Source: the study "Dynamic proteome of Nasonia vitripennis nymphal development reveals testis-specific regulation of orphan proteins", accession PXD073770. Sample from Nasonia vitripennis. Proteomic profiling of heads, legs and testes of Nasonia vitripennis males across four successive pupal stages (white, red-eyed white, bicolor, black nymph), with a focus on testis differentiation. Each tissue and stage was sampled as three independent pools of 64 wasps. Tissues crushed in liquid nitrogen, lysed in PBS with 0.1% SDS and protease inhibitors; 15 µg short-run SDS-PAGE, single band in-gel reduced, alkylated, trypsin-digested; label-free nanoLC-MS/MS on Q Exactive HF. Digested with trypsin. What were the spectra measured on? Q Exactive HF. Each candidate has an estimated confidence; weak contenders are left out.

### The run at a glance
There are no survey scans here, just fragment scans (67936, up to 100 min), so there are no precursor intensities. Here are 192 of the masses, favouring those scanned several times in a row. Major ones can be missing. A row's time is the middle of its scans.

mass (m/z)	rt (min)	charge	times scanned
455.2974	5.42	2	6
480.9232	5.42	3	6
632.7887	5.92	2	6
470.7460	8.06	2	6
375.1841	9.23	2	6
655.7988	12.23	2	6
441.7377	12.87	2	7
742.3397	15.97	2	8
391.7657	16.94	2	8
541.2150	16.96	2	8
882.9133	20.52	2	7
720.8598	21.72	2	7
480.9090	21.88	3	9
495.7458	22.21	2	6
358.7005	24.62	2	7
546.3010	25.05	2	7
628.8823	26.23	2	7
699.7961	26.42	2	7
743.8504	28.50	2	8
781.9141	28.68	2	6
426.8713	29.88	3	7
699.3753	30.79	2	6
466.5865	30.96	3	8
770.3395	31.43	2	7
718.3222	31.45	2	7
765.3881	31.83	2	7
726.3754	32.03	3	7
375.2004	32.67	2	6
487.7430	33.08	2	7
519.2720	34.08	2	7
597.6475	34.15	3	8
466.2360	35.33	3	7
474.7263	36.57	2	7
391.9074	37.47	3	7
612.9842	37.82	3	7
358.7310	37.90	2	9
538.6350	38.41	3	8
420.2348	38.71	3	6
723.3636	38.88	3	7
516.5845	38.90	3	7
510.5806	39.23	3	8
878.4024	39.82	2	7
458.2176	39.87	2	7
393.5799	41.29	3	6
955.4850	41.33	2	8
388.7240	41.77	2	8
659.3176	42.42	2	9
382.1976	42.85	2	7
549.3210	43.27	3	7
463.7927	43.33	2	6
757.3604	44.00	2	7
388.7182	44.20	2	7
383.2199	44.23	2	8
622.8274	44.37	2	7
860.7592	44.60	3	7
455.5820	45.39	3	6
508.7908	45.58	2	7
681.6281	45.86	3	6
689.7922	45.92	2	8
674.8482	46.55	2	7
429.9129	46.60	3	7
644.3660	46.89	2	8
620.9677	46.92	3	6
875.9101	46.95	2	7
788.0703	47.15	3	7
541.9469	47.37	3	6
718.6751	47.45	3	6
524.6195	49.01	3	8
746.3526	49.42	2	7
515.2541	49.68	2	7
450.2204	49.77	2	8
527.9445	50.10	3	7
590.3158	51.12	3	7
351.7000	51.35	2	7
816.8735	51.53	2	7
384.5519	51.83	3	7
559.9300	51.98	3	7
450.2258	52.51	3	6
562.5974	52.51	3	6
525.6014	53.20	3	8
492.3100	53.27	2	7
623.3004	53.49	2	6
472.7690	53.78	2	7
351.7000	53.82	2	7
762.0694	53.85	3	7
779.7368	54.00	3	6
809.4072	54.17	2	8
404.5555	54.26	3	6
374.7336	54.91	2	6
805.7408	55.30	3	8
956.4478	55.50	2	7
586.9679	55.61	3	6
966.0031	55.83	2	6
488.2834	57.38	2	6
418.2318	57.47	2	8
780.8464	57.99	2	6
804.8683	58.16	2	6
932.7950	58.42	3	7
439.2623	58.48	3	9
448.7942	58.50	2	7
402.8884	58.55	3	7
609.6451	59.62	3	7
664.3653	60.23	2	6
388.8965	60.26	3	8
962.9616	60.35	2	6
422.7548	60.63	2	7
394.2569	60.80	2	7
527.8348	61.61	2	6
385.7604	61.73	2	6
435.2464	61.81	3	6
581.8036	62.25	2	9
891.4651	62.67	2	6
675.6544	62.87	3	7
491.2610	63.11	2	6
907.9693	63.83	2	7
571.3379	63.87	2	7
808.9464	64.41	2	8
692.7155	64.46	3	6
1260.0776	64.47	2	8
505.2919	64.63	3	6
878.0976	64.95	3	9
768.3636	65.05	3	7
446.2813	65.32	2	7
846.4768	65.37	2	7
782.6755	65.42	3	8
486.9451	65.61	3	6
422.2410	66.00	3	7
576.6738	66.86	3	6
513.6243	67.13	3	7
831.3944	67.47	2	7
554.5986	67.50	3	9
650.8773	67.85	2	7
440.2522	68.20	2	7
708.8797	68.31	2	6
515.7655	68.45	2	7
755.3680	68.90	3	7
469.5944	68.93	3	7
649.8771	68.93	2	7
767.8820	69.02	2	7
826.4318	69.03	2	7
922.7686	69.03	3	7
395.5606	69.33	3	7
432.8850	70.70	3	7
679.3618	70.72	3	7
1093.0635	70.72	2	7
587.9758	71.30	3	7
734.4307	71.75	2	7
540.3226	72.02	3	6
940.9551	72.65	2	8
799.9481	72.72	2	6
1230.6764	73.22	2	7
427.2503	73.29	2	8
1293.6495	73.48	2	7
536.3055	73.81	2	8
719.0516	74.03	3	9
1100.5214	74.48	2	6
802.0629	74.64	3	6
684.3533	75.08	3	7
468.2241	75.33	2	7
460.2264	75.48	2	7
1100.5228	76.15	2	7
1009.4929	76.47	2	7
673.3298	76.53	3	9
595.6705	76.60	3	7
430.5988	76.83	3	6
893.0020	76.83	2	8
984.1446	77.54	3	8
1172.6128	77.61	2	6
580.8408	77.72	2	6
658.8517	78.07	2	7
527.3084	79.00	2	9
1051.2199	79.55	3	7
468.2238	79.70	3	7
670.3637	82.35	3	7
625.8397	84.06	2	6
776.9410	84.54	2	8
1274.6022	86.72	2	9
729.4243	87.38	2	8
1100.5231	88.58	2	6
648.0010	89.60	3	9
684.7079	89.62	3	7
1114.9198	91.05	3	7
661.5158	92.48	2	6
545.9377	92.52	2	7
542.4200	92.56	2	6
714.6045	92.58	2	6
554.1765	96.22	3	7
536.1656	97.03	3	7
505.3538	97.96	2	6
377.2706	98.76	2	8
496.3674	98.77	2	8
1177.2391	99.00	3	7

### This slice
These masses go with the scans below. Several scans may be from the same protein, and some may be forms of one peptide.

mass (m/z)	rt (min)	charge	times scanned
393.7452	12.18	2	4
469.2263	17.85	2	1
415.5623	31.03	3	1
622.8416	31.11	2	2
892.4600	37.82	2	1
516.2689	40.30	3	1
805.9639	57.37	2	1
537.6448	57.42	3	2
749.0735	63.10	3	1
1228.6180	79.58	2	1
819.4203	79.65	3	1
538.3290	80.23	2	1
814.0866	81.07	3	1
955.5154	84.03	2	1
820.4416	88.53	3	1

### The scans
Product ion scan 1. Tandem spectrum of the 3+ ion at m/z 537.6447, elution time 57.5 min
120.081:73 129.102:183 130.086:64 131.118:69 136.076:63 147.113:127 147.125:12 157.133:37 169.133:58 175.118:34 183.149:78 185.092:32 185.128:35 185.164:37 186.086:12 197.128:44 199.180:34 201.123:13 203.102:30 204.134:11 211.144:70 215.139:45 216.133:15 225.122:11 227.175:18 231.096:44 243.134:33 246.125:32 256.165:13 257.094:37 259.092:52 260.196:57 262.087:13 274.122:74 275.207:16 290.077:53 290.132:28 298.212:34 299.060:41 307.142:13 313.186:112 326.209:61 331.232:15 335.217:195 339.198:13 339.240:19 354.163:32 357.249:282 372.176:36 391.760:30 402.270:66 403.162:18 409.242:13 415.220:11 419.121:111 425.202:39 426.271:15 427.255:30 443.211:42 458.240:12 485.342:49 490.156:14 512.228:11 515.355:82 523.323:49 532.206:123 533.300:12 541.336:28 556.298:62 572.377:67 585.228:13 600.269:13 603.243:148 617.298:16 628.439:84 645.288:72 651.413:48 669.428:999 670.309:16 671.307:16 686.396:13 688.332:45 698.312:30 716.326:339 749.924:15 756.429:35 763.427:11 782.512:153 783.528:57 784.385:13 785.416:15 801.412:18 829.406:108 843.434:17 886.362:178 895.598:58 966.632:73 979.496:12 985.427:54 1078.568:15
What each peak is:
147.113 → y1+ +K
260.196 → y2+ +L
357.249 → y3+ +P
485.342 → y4+ +K
572.377 → y5+ +S
669.428 → y6+ +P
335.217 → y6++
782.512 → y7+ +I
391.760 → y7++
895.598 → y8+ +I
966.632 → y9+ +A
274.122 → b2+ +LC(+57.02)
403.162 → b3+ +E
532.206 → b4+ +E
645.288 → b5+ +I
716.326 → b6+ +A
829.406 → b7+ +I
129.102 → y1-H2O+
130.086 → y1-NH3+
339.240 → y3-H2O+
651.413 → y6-H2O+
326.209 → y6-H2O++
698.312 → b6-H2O+
246.125 → a2+
617.298 → a5+
688.332 → a6+
801.412 → a7+
157.133 → int(IA-CO)
183.149 → int(IP-CO)
185.092 → int(PS)
185.128 → int(IA)
199.180 → int(II-CO)
211.144 → int(IP)
215.139 → int(EI-CO)
216.133 → int(SK)
225.122 → int(EI-H2O)
227.175 → int(II)
231.096 → int(EE-CO)
243.134 → int(EI)
259.092 → int(EE)
262.087 → int(C(+57.02)E-CO)
290.077 → int(C(+57.02)E)
298.212 → int(IAI)
313.186 → int(PSK)
354.163 → int(EEI-H2O)
372.176 → int(EEI)
419.121 → int(C(+57.02)EE)
426.271 → int(IPSK)
427.255 → int(EIAI)
443.211 → int(EEIA)
523.323 → int(PSKPL)
Interpretation: LC(+57.02)EEIAIIPSKPLK, 99%
Another precursor seems to contribute: ANNRADEDVIIAALK [z=3] - b2+ 186.086, y3+ 331.232, y4+ 402.270, y5+ 515.355, y6+ 628.439, b8+ 886.362, b9+ 985.427

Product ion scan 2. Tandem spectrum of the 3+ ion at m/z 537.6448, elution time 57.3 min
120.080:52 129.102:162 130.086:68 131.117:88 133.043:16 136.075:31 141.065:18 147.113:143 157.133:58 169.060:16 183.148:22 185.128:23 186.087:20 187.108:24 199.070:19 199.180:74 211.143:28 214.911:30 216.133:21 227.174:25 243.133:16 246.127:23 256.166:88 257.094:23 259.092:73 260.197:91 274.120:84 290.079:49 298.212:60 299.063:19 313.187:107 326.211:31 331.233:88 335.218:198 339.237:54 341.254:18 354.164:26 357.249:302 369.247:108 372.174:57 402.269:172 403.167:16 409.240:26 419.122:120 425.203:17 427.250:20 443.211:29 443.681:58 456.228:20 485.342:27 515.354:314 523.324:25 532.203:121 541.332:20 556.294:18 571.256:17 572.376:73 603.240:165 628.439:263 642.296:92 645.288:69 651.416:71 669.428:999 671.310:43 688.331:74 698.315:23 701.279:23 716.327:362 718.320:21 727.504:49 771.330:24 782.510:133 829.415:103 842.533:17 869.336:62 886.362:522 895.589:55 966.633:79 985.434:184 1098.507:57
The same precursor as scan 1 and at about the same time. Shared peaks include scan 1's y3+, y4+, y5+, y6+, y6++, y7+, y8+ and y9+.
What each peak is:
147.113 → y1+ +K
260.197 → y2+ +L
357.249 → y3+ +P
485.342 → y4+ +K
572.376 → y5+ +S
669.428 → y6+ +P
335.218 → y6++
782.510 → y7+ +I
895.589 → y8+ +I
966.633 → y9+ +A
274.120 → b2+ +LC(+57.02)
403.167 → b3+ +E
532.203 → b4+ +E
645.288 → b5+ +I
716.327 → b6+ +A
829.415 → b7+ +I
129.102 → y1-H2O+
130.086 → y1-NH3+
339.237 → y3-H2O+
651.416 → y6-H2O+
326.211 → y6-H2O++
698.315 → b6-H2O+
246.127 → a2+
688.331 → a6+
157.133 → int(IA-CO)
183.148 → int(IP-CO)
185.128 → int(IA)
199.180 → int(II-CO)
211.143 → int(IP)
216.133 → int(SK)
227.174 → int(II)
243.133 → int(EI)
259.092 → int(EE)
290.079 → int(C(+57.02)E)
298.212 → int(IAI)
313.187 → int(PSK)
354.164 → int(EEI-H2O)
372.174 → int(EEI)
419.122 → int(C(+57.02)EE)
443.211 → int(EEIA)
523.324 → int(PSKPL)
133.043 → C(cam) immonium
Interpretation: LC(+57.02)EEIAIIPSKPLK, 99%
Another precursor seems to contribute: ANNRADEDVIIAALK [z=3] - b2+ 186.087, y3+ 331.233, y4+ 402.269, b4+ 456.228, y5+ 515.354, y6+ 628.439, b6+ 642.296, y7+ 727.504, y8+ 842.533, b8+ 886.362, b9+ 985.434

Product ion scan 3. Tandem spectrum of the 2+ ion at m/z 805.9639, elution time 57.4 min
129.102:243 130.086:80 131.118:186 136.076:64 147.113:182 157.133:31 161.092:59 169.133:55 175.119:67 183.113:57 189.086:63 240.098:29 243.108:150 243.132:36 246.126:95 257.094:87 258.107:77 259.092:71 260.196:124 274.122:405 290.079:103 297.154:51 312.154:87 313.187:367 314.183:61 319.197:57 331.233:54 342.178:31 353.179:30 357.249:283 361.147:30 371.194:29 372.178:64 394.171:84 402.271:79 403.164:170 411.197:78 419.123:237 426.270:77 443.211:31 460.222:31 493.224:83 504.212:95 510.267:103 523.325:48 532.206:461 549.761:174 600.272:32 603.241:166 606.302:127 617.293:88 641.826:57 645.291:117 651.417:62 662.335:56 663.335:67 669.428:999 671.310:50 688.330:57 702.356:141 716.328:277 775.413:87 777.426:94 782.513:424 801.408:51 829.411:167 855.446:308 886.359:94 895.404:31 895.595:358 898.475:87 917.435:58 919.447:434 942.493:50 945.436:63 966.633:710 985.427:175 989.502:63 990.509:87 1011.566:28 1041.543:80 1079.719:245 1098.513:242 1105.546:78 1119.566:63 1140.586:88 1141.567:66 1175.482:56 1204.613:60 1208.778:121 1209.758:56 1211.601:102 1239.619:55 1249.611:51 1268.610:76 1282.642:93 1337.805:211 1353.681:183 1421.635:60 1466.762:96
The same neutral mass as scan 2, at another charge and at about the same time. Recurring here: scan 2's b7+, y1+, y2+, y3+, y6+, y7+, y8+ and y9+.
What each peak is:
147.113 → y1+ +K
260.196 → y2+ +L
357.249 → y3+ +P
669.428 → y6+ +PSK
782.513 → y7+ +I
895.595 → y8+ +I
966.633 → y9+ +A
1079.719 → y10+ +I
1337.805 → y12+ +EE
274.122 → b2+ +LC(+57.02)
403.164 → b3+ +E
532.206 → b4+ +E
645.291 → b5+ +I
716.328 → b6+ +A
829.411 → b7+ +I
942.493 → b8+ +I
129.102 → y1-H2O+
130.086 → y1-NH3+
651.417 → y6-H2O+
246.126 → a2+
504.212 → a4+
617.293 → a5+
688.330 → a6+
243.132 → int(EI)
259.092 → int(EE)
290.079 → int(C(+57.02)E)
313.187 → int(PSK)
372.178 → int(EEI)
419.123 → int(C(+57.02)EE)
426.270 → int(IPSK)
443.211 → int(EEIA)
523.325 → int(PSKPL)
Interpretation: LC(+57.02)EEIAIIPSKPLK, 99%
Another precursor seems to contribute: ANNRADEDVIIAALK [z=2] - y3+ 331.233, y4+ 402.271, b8+ 886.359, b9+ 985.427, b10+ 1098.513, b11+ 1211.601, b12+ 1282.642, b13+ 1353.681, b14+ 1466.762

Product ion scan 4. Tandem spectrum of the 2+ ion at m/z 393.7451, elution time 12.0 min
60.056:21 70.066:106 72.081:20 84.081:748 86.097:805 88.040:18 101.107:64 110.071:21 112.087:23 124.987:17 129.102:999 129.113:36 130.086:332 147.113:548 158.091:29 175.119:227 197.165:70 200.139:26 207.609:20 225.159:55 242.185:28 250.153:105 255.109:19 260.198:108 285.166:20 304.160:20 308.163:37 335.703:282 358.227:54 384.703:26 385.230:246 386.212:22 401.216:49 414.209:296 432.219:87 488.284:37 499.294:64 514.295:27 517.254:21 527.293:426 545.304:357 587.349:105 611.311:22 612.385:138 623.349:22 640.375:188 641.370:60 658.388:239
What each peak is:
147.113 → y1+ +K
260.198 → y2+ +I
658.388 → y6+
414.209 → b4+
207.609 → b4++
527.293 → b5+ +L
640.375 → b6+ +I
129.102 → y1-H2O+
130.086 → y1-NH3+
242.185 → y2-H2O+
623.349 → b6-NH3+
101.107 → a1+
386.212 → a4+
499.294 → a5+
612.385 → a6+
385.230 → prec-NH3++
84.081 → K-NH3 immonium
86.097 → L/I immonium
Interpretation: KNGNLIK, 55%; else KLGEALR, 20%
The evidence is split between these peptides.

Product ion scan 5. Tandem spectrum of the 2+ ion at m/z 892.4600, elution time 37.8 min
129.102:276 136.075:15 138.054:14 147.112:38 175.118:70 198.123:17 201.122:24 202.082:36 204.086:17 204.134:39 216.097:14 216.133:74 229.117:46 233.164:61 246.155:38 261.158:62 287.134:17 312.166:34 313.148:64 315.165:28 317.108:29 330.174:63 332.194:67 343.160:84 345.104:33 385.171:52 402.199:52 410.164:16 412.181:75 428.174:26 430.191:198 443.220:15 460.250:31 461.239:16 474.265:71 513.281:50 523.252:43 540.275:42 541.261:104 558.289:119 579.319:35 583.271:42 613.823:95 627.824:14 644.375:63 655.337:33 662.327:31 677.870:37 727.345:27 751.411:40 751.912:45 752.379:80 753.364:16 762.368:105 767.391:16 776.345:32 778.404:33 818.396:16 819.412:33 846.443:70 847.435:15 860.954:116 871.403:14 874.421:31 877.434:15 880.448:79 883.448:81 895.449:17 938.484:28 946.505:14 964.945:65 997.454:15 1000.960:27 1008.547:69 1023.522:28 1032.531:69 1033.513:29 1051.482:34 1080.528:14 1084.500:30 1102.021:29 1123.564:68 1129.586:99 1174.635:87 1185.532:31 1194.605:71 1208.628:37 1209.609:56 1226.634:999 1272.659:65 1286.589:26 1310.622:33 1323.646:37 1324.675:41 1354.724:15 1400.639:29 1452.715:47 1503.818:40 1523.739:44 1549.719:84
What each peak is:
147.112 → y1+ +K
204.134 → y2+ +G
332.194 → y3+ +Q
460.250 → y4+ +Q
644.375 → y6+ +AL
846.443 → y8+ +SD
1032.531 → y10+ +SV
1129.586 → y11+ +P
1226.634 → y12+ +P
613.823 → y12++
1354.724 → y13+ +K
677.870 → y13++
778.404 → y15++ +NS
229.117 → b2+ +LD
343.160 → b3+ +N
430.191 → b4+ +S
558.289 → b5+ +K
655.337 → b6+ +P
752.379 → b7+ +P
938.484 → b9+ +SV
1324.675 → b13+
1452.715 → b14+ +Q
819.412 → b16++ +QG
129.102 → y1-H2O+
443.220 → y4-NH3+
1208.628 → y12-H2O+
1209.609 → y12-NH3+
412.181 → b4-H2O+
540.275 → b5-H2O+
541.261 → b5-NH3+
461.239 → b9-NH3++
201.122 → a2+
315.165 → a3+
402.199 → a4+
883.448 → prec-H2O++
198.123 → int(SK-H2O)
202.082 → int(NS)
216.133 → int(SK)
312.166 → int(NSK-H2O)
317.108 → int(DNS)
330.174 → int(NSK)
583.271 → int(PPSVSD)
Interpretation: LDNSKPPSVSDALQQGK, 99%
Another precursor seems to contribute: FLAEEADKKYDEVAR [z=2] - y1+ 175.118, y2+ 246.155, b2+ 261.158, y4+ 474.265, b7+ 776.345, y7+ 880.448, y8+ 1008.547, y9+ 1123.564, y10+ 1194.605, b11+ 1310.622, y11+ 1323.646, y13+ 1523.739

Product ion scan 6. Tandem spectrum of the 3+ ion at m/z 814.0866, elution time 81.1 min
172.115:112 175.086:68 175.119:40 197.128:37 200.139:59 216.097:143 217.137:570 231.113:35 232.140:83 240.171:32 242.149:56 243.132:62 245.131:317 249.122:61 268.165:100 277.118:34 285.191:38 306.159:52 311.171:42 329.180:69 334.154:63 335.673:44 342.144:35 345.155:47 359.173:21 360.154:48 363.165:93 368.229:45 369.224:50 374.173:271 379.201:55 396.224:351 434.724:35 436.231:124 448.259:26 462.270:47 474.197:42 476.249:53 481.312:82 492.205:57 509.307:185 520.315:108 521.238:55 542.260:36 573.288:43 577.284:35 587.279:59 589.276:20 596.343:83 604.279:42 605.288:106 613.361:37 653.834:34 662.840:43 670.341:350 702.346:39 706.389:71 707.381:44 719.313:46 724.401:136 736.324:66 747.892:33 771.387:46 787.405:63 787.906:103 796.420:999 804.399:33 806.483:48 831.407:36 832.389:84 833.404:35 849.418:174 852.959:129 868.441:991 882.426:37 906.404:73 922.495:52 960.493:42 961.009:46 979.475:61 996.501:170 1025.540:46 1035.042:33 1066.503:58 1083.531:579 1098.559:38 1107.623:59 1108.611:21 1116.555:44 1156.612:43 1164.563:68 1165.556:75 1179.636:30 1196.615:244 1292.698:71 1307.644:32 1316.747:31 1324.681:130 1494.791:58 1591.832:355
What each peak is:
175.119 → y1+ +R
232.140 → y2+ +G
436.231 → y4+ +GF
573.288 → y5+ +H
670.341 → y6+ +P
335.673 → y6++
771.387 → y7+ +T
868.441 → y8+ +P
434.724 → y8++
996.501 → y9+ +Q
1083.531 → y10+ +S
1196.615 → y11+ +I
1324.681 → y12+ +Q
662.840 → y12++
1494.791 → y14+ +GL
747.892 → y14++
1591.832 → y15+ +P
796.420 → y15++
852.959 → y16++ +I
1098.559 → y20++
245.131 → b2+ +ML
374.173 → b3+ +E
521.238 → b4+ +F
736.324 → b6+ +TN
849.418 → b7+ +I
979.475 → y9-NH3+
1066.503 → y10-NH3+
1307.644 → y12-NH3+
653.834 → y12-H2O++
787.906 → y15-NH3++
604.279 → b5-H2O+
831.407 → b7-H2O+
832.389 → b7-NH3+
217.137 → a2+
216.097 → int(TN)
231.113 → int(FT-H2O)
242.149 → int(LQ)
243.132 → int(LE)
249.122 → int(FT)
268.165 → int(IPG)
277.118 → int(EF)
311.171 → int(TNI-H2O)
329.180 → int(TNI)
345.155 → int(FTN-H2O)
363.165 → int(FTN)
396.224 → int(PGLQ)
476.249 → int(FTNI)
492.205 → int(EFTN)
509.307 → int(PGLQI)
596.343 → int(PGLQIS)
Interpretation: MLEFTNIPGLQISQPTPHGFGR, 99%

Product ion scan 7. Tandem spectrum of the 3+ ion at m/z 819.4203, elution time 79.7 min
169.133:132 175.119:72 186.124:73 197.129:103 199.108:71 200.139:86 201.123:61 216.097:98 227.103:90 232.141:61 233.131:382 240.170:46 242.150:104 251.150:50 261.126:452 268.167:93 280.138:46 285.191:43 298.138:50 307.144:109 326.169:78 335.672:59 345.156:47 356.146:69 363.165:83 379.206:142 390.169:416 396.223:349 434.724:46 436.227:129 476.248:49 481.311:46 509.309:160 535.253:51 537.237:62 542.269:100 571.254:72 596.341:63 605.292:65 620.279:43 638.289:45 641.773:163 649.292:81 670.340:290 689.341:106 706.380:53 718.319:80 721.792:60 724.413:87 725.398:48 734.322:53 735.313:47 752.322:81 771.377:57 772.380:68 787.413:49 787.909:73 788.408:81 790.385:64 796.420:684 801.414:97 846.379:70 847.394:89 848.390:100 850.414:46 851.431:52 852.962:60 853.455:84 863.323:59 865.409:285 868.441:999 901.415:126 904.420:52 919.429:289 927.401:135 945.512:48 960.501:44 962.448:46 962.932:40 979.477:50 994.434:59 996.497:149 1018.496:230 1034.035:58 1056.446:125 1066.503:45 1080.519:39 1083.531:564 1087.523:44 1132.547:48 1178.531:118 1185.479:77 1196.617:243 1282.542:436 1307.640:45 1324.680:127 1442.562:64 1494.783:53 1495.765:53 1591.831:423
Compared with scan 6, this peptide measures about 16.00 Da heavier. The peaks in common include scan 6's y9+, y10+, y11+, y12+, y14+, y15+, y15++ and y16++. Shifted by that mass: scan 6's b2+ to 261.126, b3+ to 390.169, b4+ to 537.237, b6+ to 752.322, b7+ to 865.409.
What each peak is:
175.119 → y1+ +R
232.141 → y2+ +G
379.206 → y3+ +F
436.227 → y4+ +G
670.340 → y6+ +PH
335.672 → y6++
771.377 → y7+ +T
868.441 → y8+ +P
434.724 → y8++
996.497 → y9+ +Q
1083.531 → y10+ +S
542.269 → y10++
1196.617 → y11+ +I
1324.680 → y12+ +Q
1494.783 → y14+ +GL
1591.831 → y15+ +P
796.420 → y15++
852.962 → y16++ +I
960.501 → y18++ +TN
1034.035 → y19++ +F
261.126 → b2+ +M(+15.99)L
390.169 → b3+ +E
537.237 → b4+ +F
638.289 → b5+ +T
752.322 → b6+ +N
865.409 → b7+ +I
979.477 → y9-NH3+
1066.503 → y10-NH3+
1307.640 → y12-NH3+
787.413 → y15-H2O++
787.909 → y15-NH3++
197.129 → b2-CH4SO+
326.169 → b3-CH4SO+
620.279 → b5-H2O+
734.322 → b6-H2O+
801.414 → b7-CH4SO+
847.394 → b7-H2O+
848.390 → b7-NH3+
1132.547 → b21-H2O++
233.131 → a2+
199.108 → int(PT)
201.123 → int(IS)
216.097 → int(TN)
242.150 → int(LQ)
268.167 → int(IPG)
345.156 → int(FTN-H2O)
363.165 → int(FTN)
396.223 → int(PGLQ)
476.248 → int(FTNI)
509.309 → int(PGLQI)
596.341 → int(PGLQIS)
788.408 → y15-NH3++ iso1
Interpretation: M(+15.99)LEFTNIPGLQISQPTPHGFGR, 99%

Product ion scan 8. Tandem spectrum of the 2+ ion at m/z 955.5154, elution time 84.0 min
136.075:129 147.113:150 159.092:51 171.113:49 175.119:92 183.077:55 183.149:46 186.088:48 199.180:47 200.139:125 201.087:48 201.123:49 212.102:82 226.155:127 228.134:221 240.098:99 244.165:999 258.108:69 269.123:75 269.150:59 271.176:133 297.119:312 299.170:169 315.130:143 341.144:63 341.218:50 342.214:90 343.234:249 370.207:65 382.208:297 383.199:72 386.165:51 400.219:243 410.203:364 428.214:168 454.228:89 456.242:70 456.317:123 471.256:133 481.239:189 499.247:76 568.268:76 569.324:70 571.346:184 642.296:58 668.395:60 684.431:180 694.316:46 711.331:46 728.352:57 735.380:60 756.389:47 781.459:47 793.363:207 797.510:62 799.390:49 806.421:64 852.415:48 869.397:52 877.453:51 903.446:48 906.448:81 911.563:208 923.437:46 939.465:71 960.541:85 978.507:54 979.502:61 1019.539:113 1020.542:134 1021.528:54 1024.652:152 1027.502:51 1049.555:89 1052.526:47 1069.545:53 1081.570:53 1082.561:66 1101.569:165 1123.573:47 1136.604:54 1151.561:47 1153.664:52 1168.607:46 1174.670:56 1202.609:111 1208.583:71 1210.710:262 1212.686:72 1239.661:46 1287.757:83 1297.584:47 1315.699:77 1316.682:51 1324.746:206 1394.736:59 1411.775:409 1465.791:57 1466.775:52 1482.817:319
What each peak is:
147.113 → y1+ +K
244.165 → y2+ +P
343.234 → y3+ +V
456.317 → y4+ +I
571.346 → y5+ +D
684.431 → y6+ +L
797.510 → y7+ +I
911.563 → y8+ +N
1024.652 → y9+ +I
1210.710 → y11+ +GE
1324.746 → y12+ +N
1411.775 → y13+ +S
1482.817 → y14+ +A
201.087 → b2+ +EA
258.108 → b3+ +G
315.130 → b4+ +G
428.214 → b5+ +L
499.247 → b6+ +A
226.155 → y2-H2O+
1394.736 → y13-NH3+
1465.791 → y14-NH3+
183.077 → b2-H2O+
240.098 → b3-H2O+
297.119 → b4-H2O+
410.203 → b5-H2O+
481.239 → b6-H2O+
568.268 → b7-H2O+
1208.583 → b13-H2O+
400.219 → a5+
471.256 → a6+
171.113 → int(GL)
186.088 → int(AGG)
200.139 → int(IN-CO)
228.134 → int(IN)
299.170 → int(AGGL)
341.218 → int(INI)
456.242 → int(NILD)
Interpretation: EAGGLASNGEINILDIVPK, 99%

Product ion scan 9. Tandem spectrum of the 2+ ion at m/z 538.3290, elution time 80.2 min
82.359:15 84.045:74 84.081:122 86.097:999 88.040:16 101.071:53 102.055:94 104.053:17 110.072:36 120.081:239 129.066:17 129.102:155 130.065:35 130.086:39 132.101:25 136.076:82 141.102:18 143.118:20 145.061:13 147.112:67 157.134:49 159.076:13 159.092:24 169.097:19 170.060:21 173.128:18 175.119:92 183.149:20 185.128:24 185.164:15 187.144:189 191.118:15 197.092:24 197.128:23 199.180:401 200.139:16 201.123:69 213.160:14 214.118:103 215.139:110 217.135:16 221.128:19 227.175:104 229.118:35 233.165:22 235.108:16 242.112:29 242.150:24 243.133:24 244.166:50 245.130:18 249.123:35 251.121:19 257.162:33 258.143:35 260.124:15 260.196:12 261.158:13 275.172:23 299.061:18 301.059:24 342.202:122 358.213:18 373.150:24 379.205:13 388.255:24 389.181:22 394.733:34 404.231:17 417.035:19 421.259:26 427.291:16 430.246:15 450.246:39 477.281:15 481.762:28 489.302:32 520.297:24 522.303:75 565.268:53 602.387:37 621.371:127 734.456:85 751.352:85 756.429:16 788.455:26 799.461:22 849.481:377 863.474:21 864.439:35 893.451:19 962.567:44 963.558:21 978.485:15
What each peak is:
175.119 → y1+ +R
421.259 → y3+ +FV
522.303 → y4+ +T
621.371 → y5+ +V
734.456 → y6+ +I
849.481 → y7+ +D
962.567 → y8+ +I
227.175 → b2+ +II
342.202 → b3+ +D
257.162 → y2-NH3+
404.231 → y3-NH3+
199.180 → a2+
173.128 → int(VT-CO)
185.164 → int(IV-CO)
201.123 → int(VT)
213.160 → int(IV)
221.128 → int(TF-CO)
229.118 → int(ID)
249.123 → int(TF)
86.097 → L/I immonium
88.040 → D immonium
120.081 → F immonium
Interpretation: IIDIVTFVR, 99%

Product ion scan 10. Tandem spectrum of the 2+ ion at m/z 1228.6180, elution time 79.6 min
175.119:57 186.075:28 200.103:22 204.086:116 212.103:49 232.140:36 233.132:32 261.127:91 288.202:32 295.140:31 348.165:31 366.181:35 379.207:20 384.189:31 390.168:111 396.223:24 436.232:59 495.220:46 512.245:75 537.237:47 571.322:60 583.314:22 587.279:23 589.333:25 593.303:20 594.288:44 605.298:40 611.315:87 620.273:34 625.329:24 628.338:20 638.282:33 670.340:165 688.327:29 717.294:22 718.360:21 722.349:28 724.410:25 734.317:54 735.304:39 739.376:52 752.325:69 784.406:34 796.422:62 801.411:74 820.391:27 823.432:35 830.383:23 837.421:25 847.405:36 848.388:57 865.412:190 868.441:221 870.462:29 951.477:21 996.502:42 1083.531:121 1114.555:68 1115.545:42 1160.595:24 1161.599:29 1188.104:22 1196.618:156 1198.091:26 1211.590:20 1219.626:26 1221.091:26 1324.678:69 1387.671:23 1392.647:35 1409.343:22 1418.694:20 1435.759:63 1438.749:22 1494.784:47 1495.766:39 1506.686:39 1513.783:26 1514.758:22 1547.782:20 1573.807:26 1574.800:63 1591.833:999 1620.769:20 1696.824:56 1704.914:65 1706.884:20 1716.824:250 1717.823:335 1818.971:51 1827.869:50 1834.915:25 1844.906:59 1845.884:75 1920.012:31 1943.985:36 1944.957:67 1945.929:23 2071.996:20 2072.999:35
Same neutral mass as scan 7, in a different charge state and at about the same time. Recurring here: that scan's y8+, y9+, y10+, y11+, y12+, y14+, y15+ and y15++.
What each peak is:
175.119 → y1+ +R
232.140 → y2+ +G
379.207 → y3+ +F
436.232 → y4+ +G
670.340 → y6+ +PH
868.441 → y8+ +PT
996.502 → y9+ +Q
1083.531 → y10+ +S
1196.618 → y11+ +I
1324.678 → y12+ +Q
1494.784 → y14+ +GL
1591.833 → y15+ +P
796.422 → y15++
1704.914 → y16+ +I
1818.971 → y17+ +N
1920.012 → y18+ +T
261.127 → b2+ +M(+15.99)L
390.168 → b3+ +E
537.237 → b4+ +F
638.282 → b5+ +T
752.325 → b6+ +N
865.412 → b7+ +I
739.376 → y14-NH3++
1573.807 → y15-H2O+
1574.800 → y15-NH3+
620.273 → b5-H2O+
688.327 → b6-CH4SO+
734.317 → b6-H2O+
735.304 → b6-NH3+
801.411 → b7-CH4SO+
847.405 → b7-H2O+
848.388 → b7-NH3+
1114.555 → b10-H2O+
1115.545 → b10-NH3+
233.132 → a2+
837.421 → a7+
1219.626 → prec-H2O++
396.223 → int(PGLQ)
Interpretation: M(+15.99)LEFTNIPGLQISQPTPHGFGR, 99%

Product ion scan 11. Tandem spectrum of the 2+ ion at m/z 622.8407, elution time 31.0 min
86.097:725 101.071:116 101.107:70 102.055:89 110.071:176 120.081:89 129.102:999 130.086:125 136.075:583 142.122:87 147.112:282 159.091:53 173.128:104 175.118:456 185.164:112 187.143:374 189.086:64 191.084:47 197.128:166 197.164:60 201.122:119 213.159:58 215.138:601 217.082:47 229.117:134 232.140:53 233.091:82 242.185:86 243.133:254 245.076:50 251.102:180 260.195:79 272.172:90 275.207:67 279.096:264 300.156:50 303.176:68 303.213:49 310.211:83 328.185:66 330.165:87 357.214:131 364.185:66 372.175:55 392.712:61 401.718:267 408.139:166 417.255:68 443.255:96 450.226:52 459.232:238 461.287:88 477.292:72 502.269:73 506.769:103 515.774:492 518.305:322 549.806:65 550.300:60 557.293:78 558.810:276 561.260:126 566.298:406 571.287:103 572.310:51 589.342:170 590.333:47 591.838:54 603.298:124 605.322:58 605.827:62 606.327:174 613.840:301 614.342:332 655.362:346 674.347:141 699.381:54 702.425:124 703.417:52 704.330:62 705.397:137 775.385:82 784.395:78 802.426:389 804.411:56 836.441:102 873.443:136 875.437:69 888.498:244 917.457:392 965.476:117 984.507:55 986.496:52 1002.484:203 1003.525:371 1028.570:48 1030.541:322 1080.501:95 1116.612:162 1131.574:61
What each peak is:
175.118 → y1+ +R
303.213 → y2+ +K
417.255 → y3+ +N
518.305 → y4+ +T
655.362 → y5+ +H
328.185 → y5++
802.426 → y6+ +F
401.718 → y6++
917.457 → y7+ +D
459.232 → y7++
1030.541 → y8+ +L
515.774 → y8++
566.298 → y9++ +T
215.138 → b2+ +LT
392.712 → y6-H2O++
450.226 → y7-H2O++
506.769 → y8-H2O++
557.293 → y9-H2O++
197.128 → b2-H2O+
310.211 → b3-H2O+
572.310 → b5-H2O+
187.143 → a2+
613.840 → prec-H2O++
201.122 → int(LD-CO)
229.117 → int(LD)
330.165 → int(TLD)
86.097 → L/I immonium
101.107 → K immonium
110.071 → H immonium
120.081 → F immonium
614.342 → prec-H2O++ iso1
Interpretation: LTLDFHTNKR, 99%
Another precursor seems to contribute: YDEMVEAMKK [z=2] - y1+ 147.112, y2+ 275.207, b2+ 279.096, b3+ 408.139, y5+ 606.327, y6+ 705.397, y7+ 836.441, y8+ 965.476, y9+ 1080.501

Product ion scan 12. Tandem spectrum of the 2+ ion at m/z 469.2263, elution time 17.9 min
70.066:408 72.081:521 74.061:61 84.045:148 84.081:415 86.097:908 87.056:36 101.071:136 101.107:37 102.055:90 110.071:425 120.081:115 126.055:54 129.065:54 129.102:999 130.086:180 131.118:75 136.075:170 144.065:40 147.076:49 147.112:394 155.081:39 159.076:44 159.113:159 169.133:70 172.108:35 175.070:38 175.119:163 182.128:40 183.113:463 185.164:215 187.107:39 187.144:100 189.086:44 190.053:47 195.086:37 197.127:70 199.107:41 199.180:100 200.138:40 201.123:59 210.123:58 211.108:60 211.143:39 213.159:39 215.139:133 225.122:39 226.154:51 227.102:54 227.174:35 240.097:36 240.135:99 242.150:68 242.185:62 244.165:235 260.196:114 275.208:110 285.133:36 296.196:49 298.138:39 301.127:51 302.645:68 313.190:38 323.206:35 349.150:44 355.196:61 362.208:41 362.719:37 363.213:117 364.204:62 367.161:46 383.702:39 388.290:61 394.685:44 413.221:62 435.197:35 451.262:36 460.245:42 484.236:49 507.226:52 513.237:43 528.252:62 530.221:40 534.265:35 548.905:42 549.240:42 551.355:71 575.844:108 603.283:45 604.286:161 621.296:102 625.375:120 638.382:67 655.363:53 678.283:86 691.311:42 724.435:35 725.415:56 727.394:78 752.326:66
What each peak is: nothing assigned
Interpretation: no reliable match

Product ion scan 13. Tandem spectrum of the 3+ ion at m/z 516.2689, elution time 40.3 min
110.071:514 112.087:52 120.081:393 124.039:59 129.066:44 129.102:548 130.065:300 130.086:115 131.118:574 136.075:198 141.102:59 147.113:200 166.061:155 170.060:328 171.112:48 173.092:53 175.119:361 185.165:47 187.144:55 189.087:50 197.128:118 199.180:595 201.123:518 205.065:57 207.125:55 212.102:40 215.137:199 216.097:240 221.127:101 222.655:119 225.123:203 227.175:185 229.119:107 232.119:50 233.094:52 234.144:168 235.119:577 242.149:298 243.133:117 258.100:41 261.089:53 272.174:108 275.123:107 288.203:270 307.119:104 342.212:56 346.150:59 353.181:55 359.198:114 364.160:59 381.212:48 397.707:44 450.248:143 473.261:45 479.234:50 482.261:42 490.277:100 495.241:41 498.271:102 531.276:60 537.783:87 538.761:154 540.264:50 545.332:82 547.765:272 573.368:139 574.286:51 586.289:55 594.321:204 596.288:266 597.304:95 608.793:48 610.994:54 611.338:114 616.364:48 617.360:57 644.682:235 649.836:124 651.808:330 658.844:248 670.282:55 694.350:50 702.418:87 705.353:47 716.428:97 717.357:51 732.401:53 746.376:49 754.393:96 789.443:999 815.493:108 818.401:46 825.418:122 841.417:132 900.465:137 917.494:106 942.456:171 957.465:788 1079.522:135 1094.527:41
What each peak is:
147.113 → y1+ +K
234.144 → y2+ +S
381.212 → y3+ +F
482.261 → y4+ +T
746.376 → y6+ +TY
957.465 → y8+ +PN
479.234 → y8++
1094.527 → y9+ +H
547.765 → y9++
596.288 → y10++ +P
717.357 → y12++ +IE
227.175 → b2+ +II
129.102 → y1-H2O+
130.086 → y1-NH3+
538.761 → y9-H2O++
651.808 → y11-H2O++
199.180 → a2+
346.150 → int(EPH-H2O)
364.160 → int(EPH)
110.071 → H immonium
120.081 → F immonium
136.075 → Y immonium
Interpretation: IIEPHPNTYTFSK, 99%

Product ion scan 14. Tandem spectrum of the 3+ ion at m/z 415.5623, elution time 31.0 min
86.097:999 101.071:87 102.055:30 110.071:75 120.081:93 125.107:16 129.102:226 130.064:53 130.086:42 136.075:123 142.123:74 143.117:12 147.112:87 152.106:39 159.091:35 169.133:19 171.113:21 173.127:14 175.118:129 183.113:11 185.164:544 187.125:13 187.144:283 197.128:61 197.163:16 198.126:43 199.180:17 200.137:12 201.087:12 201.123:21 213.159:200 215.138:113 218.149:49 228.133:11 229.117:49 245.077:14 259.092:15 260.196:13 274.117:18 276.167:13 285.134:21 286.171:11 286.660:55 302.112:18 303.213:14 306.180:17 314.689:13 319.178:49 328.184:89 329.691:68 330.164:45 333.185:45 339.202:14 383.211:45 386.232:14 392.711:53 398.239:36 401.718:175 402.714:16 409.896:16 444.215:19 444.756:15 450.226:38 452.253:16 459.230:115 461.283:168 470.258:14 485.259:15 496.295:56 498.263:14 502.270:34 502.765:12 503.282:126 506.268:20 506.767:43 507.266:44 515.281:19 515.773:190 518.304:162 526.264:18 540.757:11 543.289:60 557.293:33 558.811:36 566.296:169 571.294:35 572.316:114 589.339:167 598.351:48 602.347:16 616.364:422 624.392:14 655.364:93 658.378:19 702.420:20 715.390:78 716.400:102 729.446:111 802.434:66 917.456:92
The same neutral mass as scan 11, at another charge and at about the same time. The peaks in common include scan 11's y5+, y5++, y6+, y6++, y7+, y7++, y8++ and y9++.
What each peak is:
175.118 → y1+ +R
303.213 → y2+ +K
518.304 → y4+ +TN
655.364 → y5+ +H
328.184 → y5++
802.434 → y6+ +F
401.718 → y6++
917.456 → y7+ +D
459.230 → y7++
515.773 → y8++ +L
566.296 → y9++ +T
215.138 → b2+ +LT
319.178 → y5-H2O++
392.711 → y6-H2O++
450.226 → y7-H2O++
506.767 → y8-H2O++
507.266 → y8-NH3++
557.293 → y9-H2O++
197.128 → b2-H2O+
187.144 → a2+
201.123 → int(LD-CO)
229.117 → int(LD)
285.134 → int(FH)
330.164 → int(TLD)
86.097 → L/I immonium
110.071 → H immonium
120.081 → F immonium
Interpretation: LTLDFHTNKR, 99%

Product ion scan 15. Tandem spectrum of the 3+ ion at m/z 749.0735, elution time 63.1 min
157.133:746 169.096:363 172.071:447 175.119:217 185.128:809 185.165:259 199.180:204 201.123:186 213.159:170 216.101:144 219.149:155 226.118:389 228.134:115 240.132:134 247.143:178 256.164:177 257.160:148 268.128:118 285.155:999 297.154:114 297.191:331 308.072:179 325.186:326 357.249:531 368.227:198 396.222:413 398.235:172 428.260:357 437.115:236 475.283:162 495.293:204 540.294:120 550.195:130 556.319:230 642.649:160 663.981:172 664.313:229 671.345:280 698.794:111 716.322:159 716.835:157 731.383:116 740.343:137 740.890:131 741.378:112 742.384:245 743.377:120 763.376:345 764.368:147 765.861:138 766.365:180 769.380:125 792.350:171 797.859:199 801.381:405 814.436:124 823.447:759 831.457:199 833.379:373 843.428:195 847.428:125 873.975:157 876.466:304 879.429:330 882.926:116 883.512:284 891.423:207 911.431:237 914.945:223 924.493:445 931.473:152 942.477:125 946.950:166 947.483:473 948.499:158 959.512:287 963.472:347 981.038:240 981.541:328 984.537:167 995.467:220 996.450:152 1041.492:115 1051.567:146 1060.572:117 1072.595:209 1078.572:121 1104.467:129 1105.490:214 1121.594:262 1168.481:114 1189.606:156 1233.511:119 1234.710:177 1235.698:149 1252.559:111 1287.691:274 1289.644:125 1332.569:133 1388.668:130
What each peak is:
357.249 → y3+ +PLK
984.537 → y9+
1121.594 → y10+ +H
823.447 → y15++
873.975 → y16++ +T
924.493 → y17++ +T
981.038 → y18++ +I
172.071 → b2+ +NG
285.155 → b3+ +L
398.235 → b4+ +I
814.436 → y15-H2O++
268.128 → b3-NH3+
257.160 → a3+
981.541 → y18++ iso1
Interpretation: NGLITTPSQVIHSENTPVPLK, 90%

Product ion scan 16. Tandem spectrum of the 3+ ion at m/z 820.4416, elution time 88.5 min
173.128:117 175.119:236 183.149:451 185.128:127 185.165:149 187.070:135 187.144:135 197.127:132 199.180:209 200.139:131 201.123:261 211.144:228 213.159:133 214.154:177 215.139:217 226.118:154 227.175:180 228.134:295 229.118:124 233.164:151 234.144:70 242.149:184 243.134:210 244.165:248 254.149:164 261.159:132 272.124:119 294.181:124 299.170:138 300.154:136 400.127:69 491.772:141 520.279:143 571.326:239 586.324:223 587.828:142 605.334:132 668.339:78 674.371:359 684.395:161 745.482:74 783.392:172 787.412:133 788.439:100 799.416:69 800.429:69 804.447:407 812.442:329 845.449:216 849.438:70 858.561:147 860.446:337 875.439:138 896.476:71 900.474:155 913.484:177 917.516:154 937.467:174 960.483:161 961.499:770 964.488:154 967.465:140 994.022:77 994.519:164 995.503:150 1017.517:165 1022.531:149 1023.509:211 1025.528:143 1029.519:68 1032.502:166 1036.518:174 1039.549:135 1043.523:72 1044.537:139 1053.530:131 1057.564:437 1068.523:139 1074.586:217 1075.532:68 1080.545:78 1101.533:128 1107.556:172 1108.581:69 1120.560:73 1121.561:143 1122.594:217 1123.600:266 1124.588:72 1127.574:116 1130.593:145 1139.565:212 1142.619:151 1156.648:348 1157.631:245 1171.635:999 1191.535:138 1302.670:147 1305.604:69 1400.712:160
What each peak is:
674.371 → y6+
860.446 → y7+ +W
961.499 → y8+ +T
1074.586 → y9+ +I
1171.635 → y10+ +P
586.324 → y10++
1302.670 → y11+ +M
1124.588 → y20++
211.144 → b2+ +IP
571.326 → b5+ +VFN
684.395 → b6+ +I
1057.564 → b10+
1156.648 → b11+ +V
896.476 → b8-NH3+
1039.549 → b10-H2O+
183.149 → a2+
Interpretation: IPVFNITQSGVMPITWGEVLEK isolated at M+1, 90%

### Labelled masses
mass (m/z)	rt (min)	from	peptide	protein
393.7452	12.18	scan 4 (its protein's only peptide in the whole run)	KNGNLIK (uncertain)	C2H2-type domain-containing protein (A0A7M7T8B2), if the peptide is right (rests on one peptide)
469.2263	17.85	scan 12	unknown	-
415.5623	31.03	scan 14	LTLDFHTNKR	Small ribosomal subunit protein eS17 (A0A7M7GAB1)
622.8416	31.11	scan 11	LTLDFHTNKR	Small ribosomal subunit protein eS17 (A0A7M7GAB1)
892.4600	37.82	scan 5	LDNSKPPSVSDALQQGK	Fructose-1,6-bisphosphatase isozyme 2 (A0A7M7IPB6)
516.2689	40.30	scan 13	IIEPHPNTYTFSK	Fatty acyl-CoA reductase (A0A7M7Q7G7)
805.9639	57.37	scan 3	LC(+57.02)EEIAIIPSKPLK	Small ribosomal subunit protein eS17 (A0A7M7GAB1)
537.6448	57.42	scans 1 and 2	LC(+57.02)EEIAIIPSKPLK	Small ribosomal subunit protein eS17 (A0A7M7GAB1)
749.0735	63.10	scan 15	NGLITTPSQVIHSENTPVPLK	Integrin alpha-PS1 (A0A7M7IVF1)
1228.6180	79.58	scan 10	M(+15.99)LEFTNIPGLQISQPTPHGFGR	Small ribosomal subunit protein eS17 (A0A7M7GAB1)
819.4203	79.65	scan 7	M(+15.99)LEFTNIPGLQISQPTPHGFGR	Small ribosomal subunit protein eS17 (A0A7M7GAB1)
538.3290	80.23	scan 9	IIDIVTFVR	Integrin alpha-PS1 (A0A7M7IVF1)
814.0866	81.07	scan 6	MLEFTNIPGLQISQPTPHGFGR	Small ribosomal subunit protein eS17 (A0A7M7GAB1)
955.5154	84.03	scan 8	EAGGLASNGEINILDIVPK	Fructose-1,6-bisphosphatase isozyme 2 (A0A7M7IPB6)
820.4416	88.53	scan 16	IPVFNITQSGVMPITWGEVLEK isolated at M+1	Fatty acyl-CoA reductase (A0A7M7Q7G7)

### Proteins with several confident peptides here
- Scans 1, 2, 3, 6, 7, 10, 11 and 14: 3 peptides of Small ribosomal subunit protein eS17 (100115357, A0A7M7GAB1). These scans cover residues 24-47 and 108-129 of its 131 residues.
- Scans 5 and 8: 2 peptides of Fructose-1,6-bisphosphatase isozyme 2 (100114529, A0A7M7IPB6). These scans cover residues 145-161 and 293-311 of its 338 residues.
- Scans 9 and 15: 2 peptides of Integrin alpha-PS1 (A0A7M7IVF1). These scans cover residues 425-445 and 483-491 of its 1121 residues.
- Scans 13 and 16: 2 peptides of Fatty acyl-CoA reductase (A0A7M7Q7G7). These scans cover residues 198-210 and 304-325 of its 512 residues.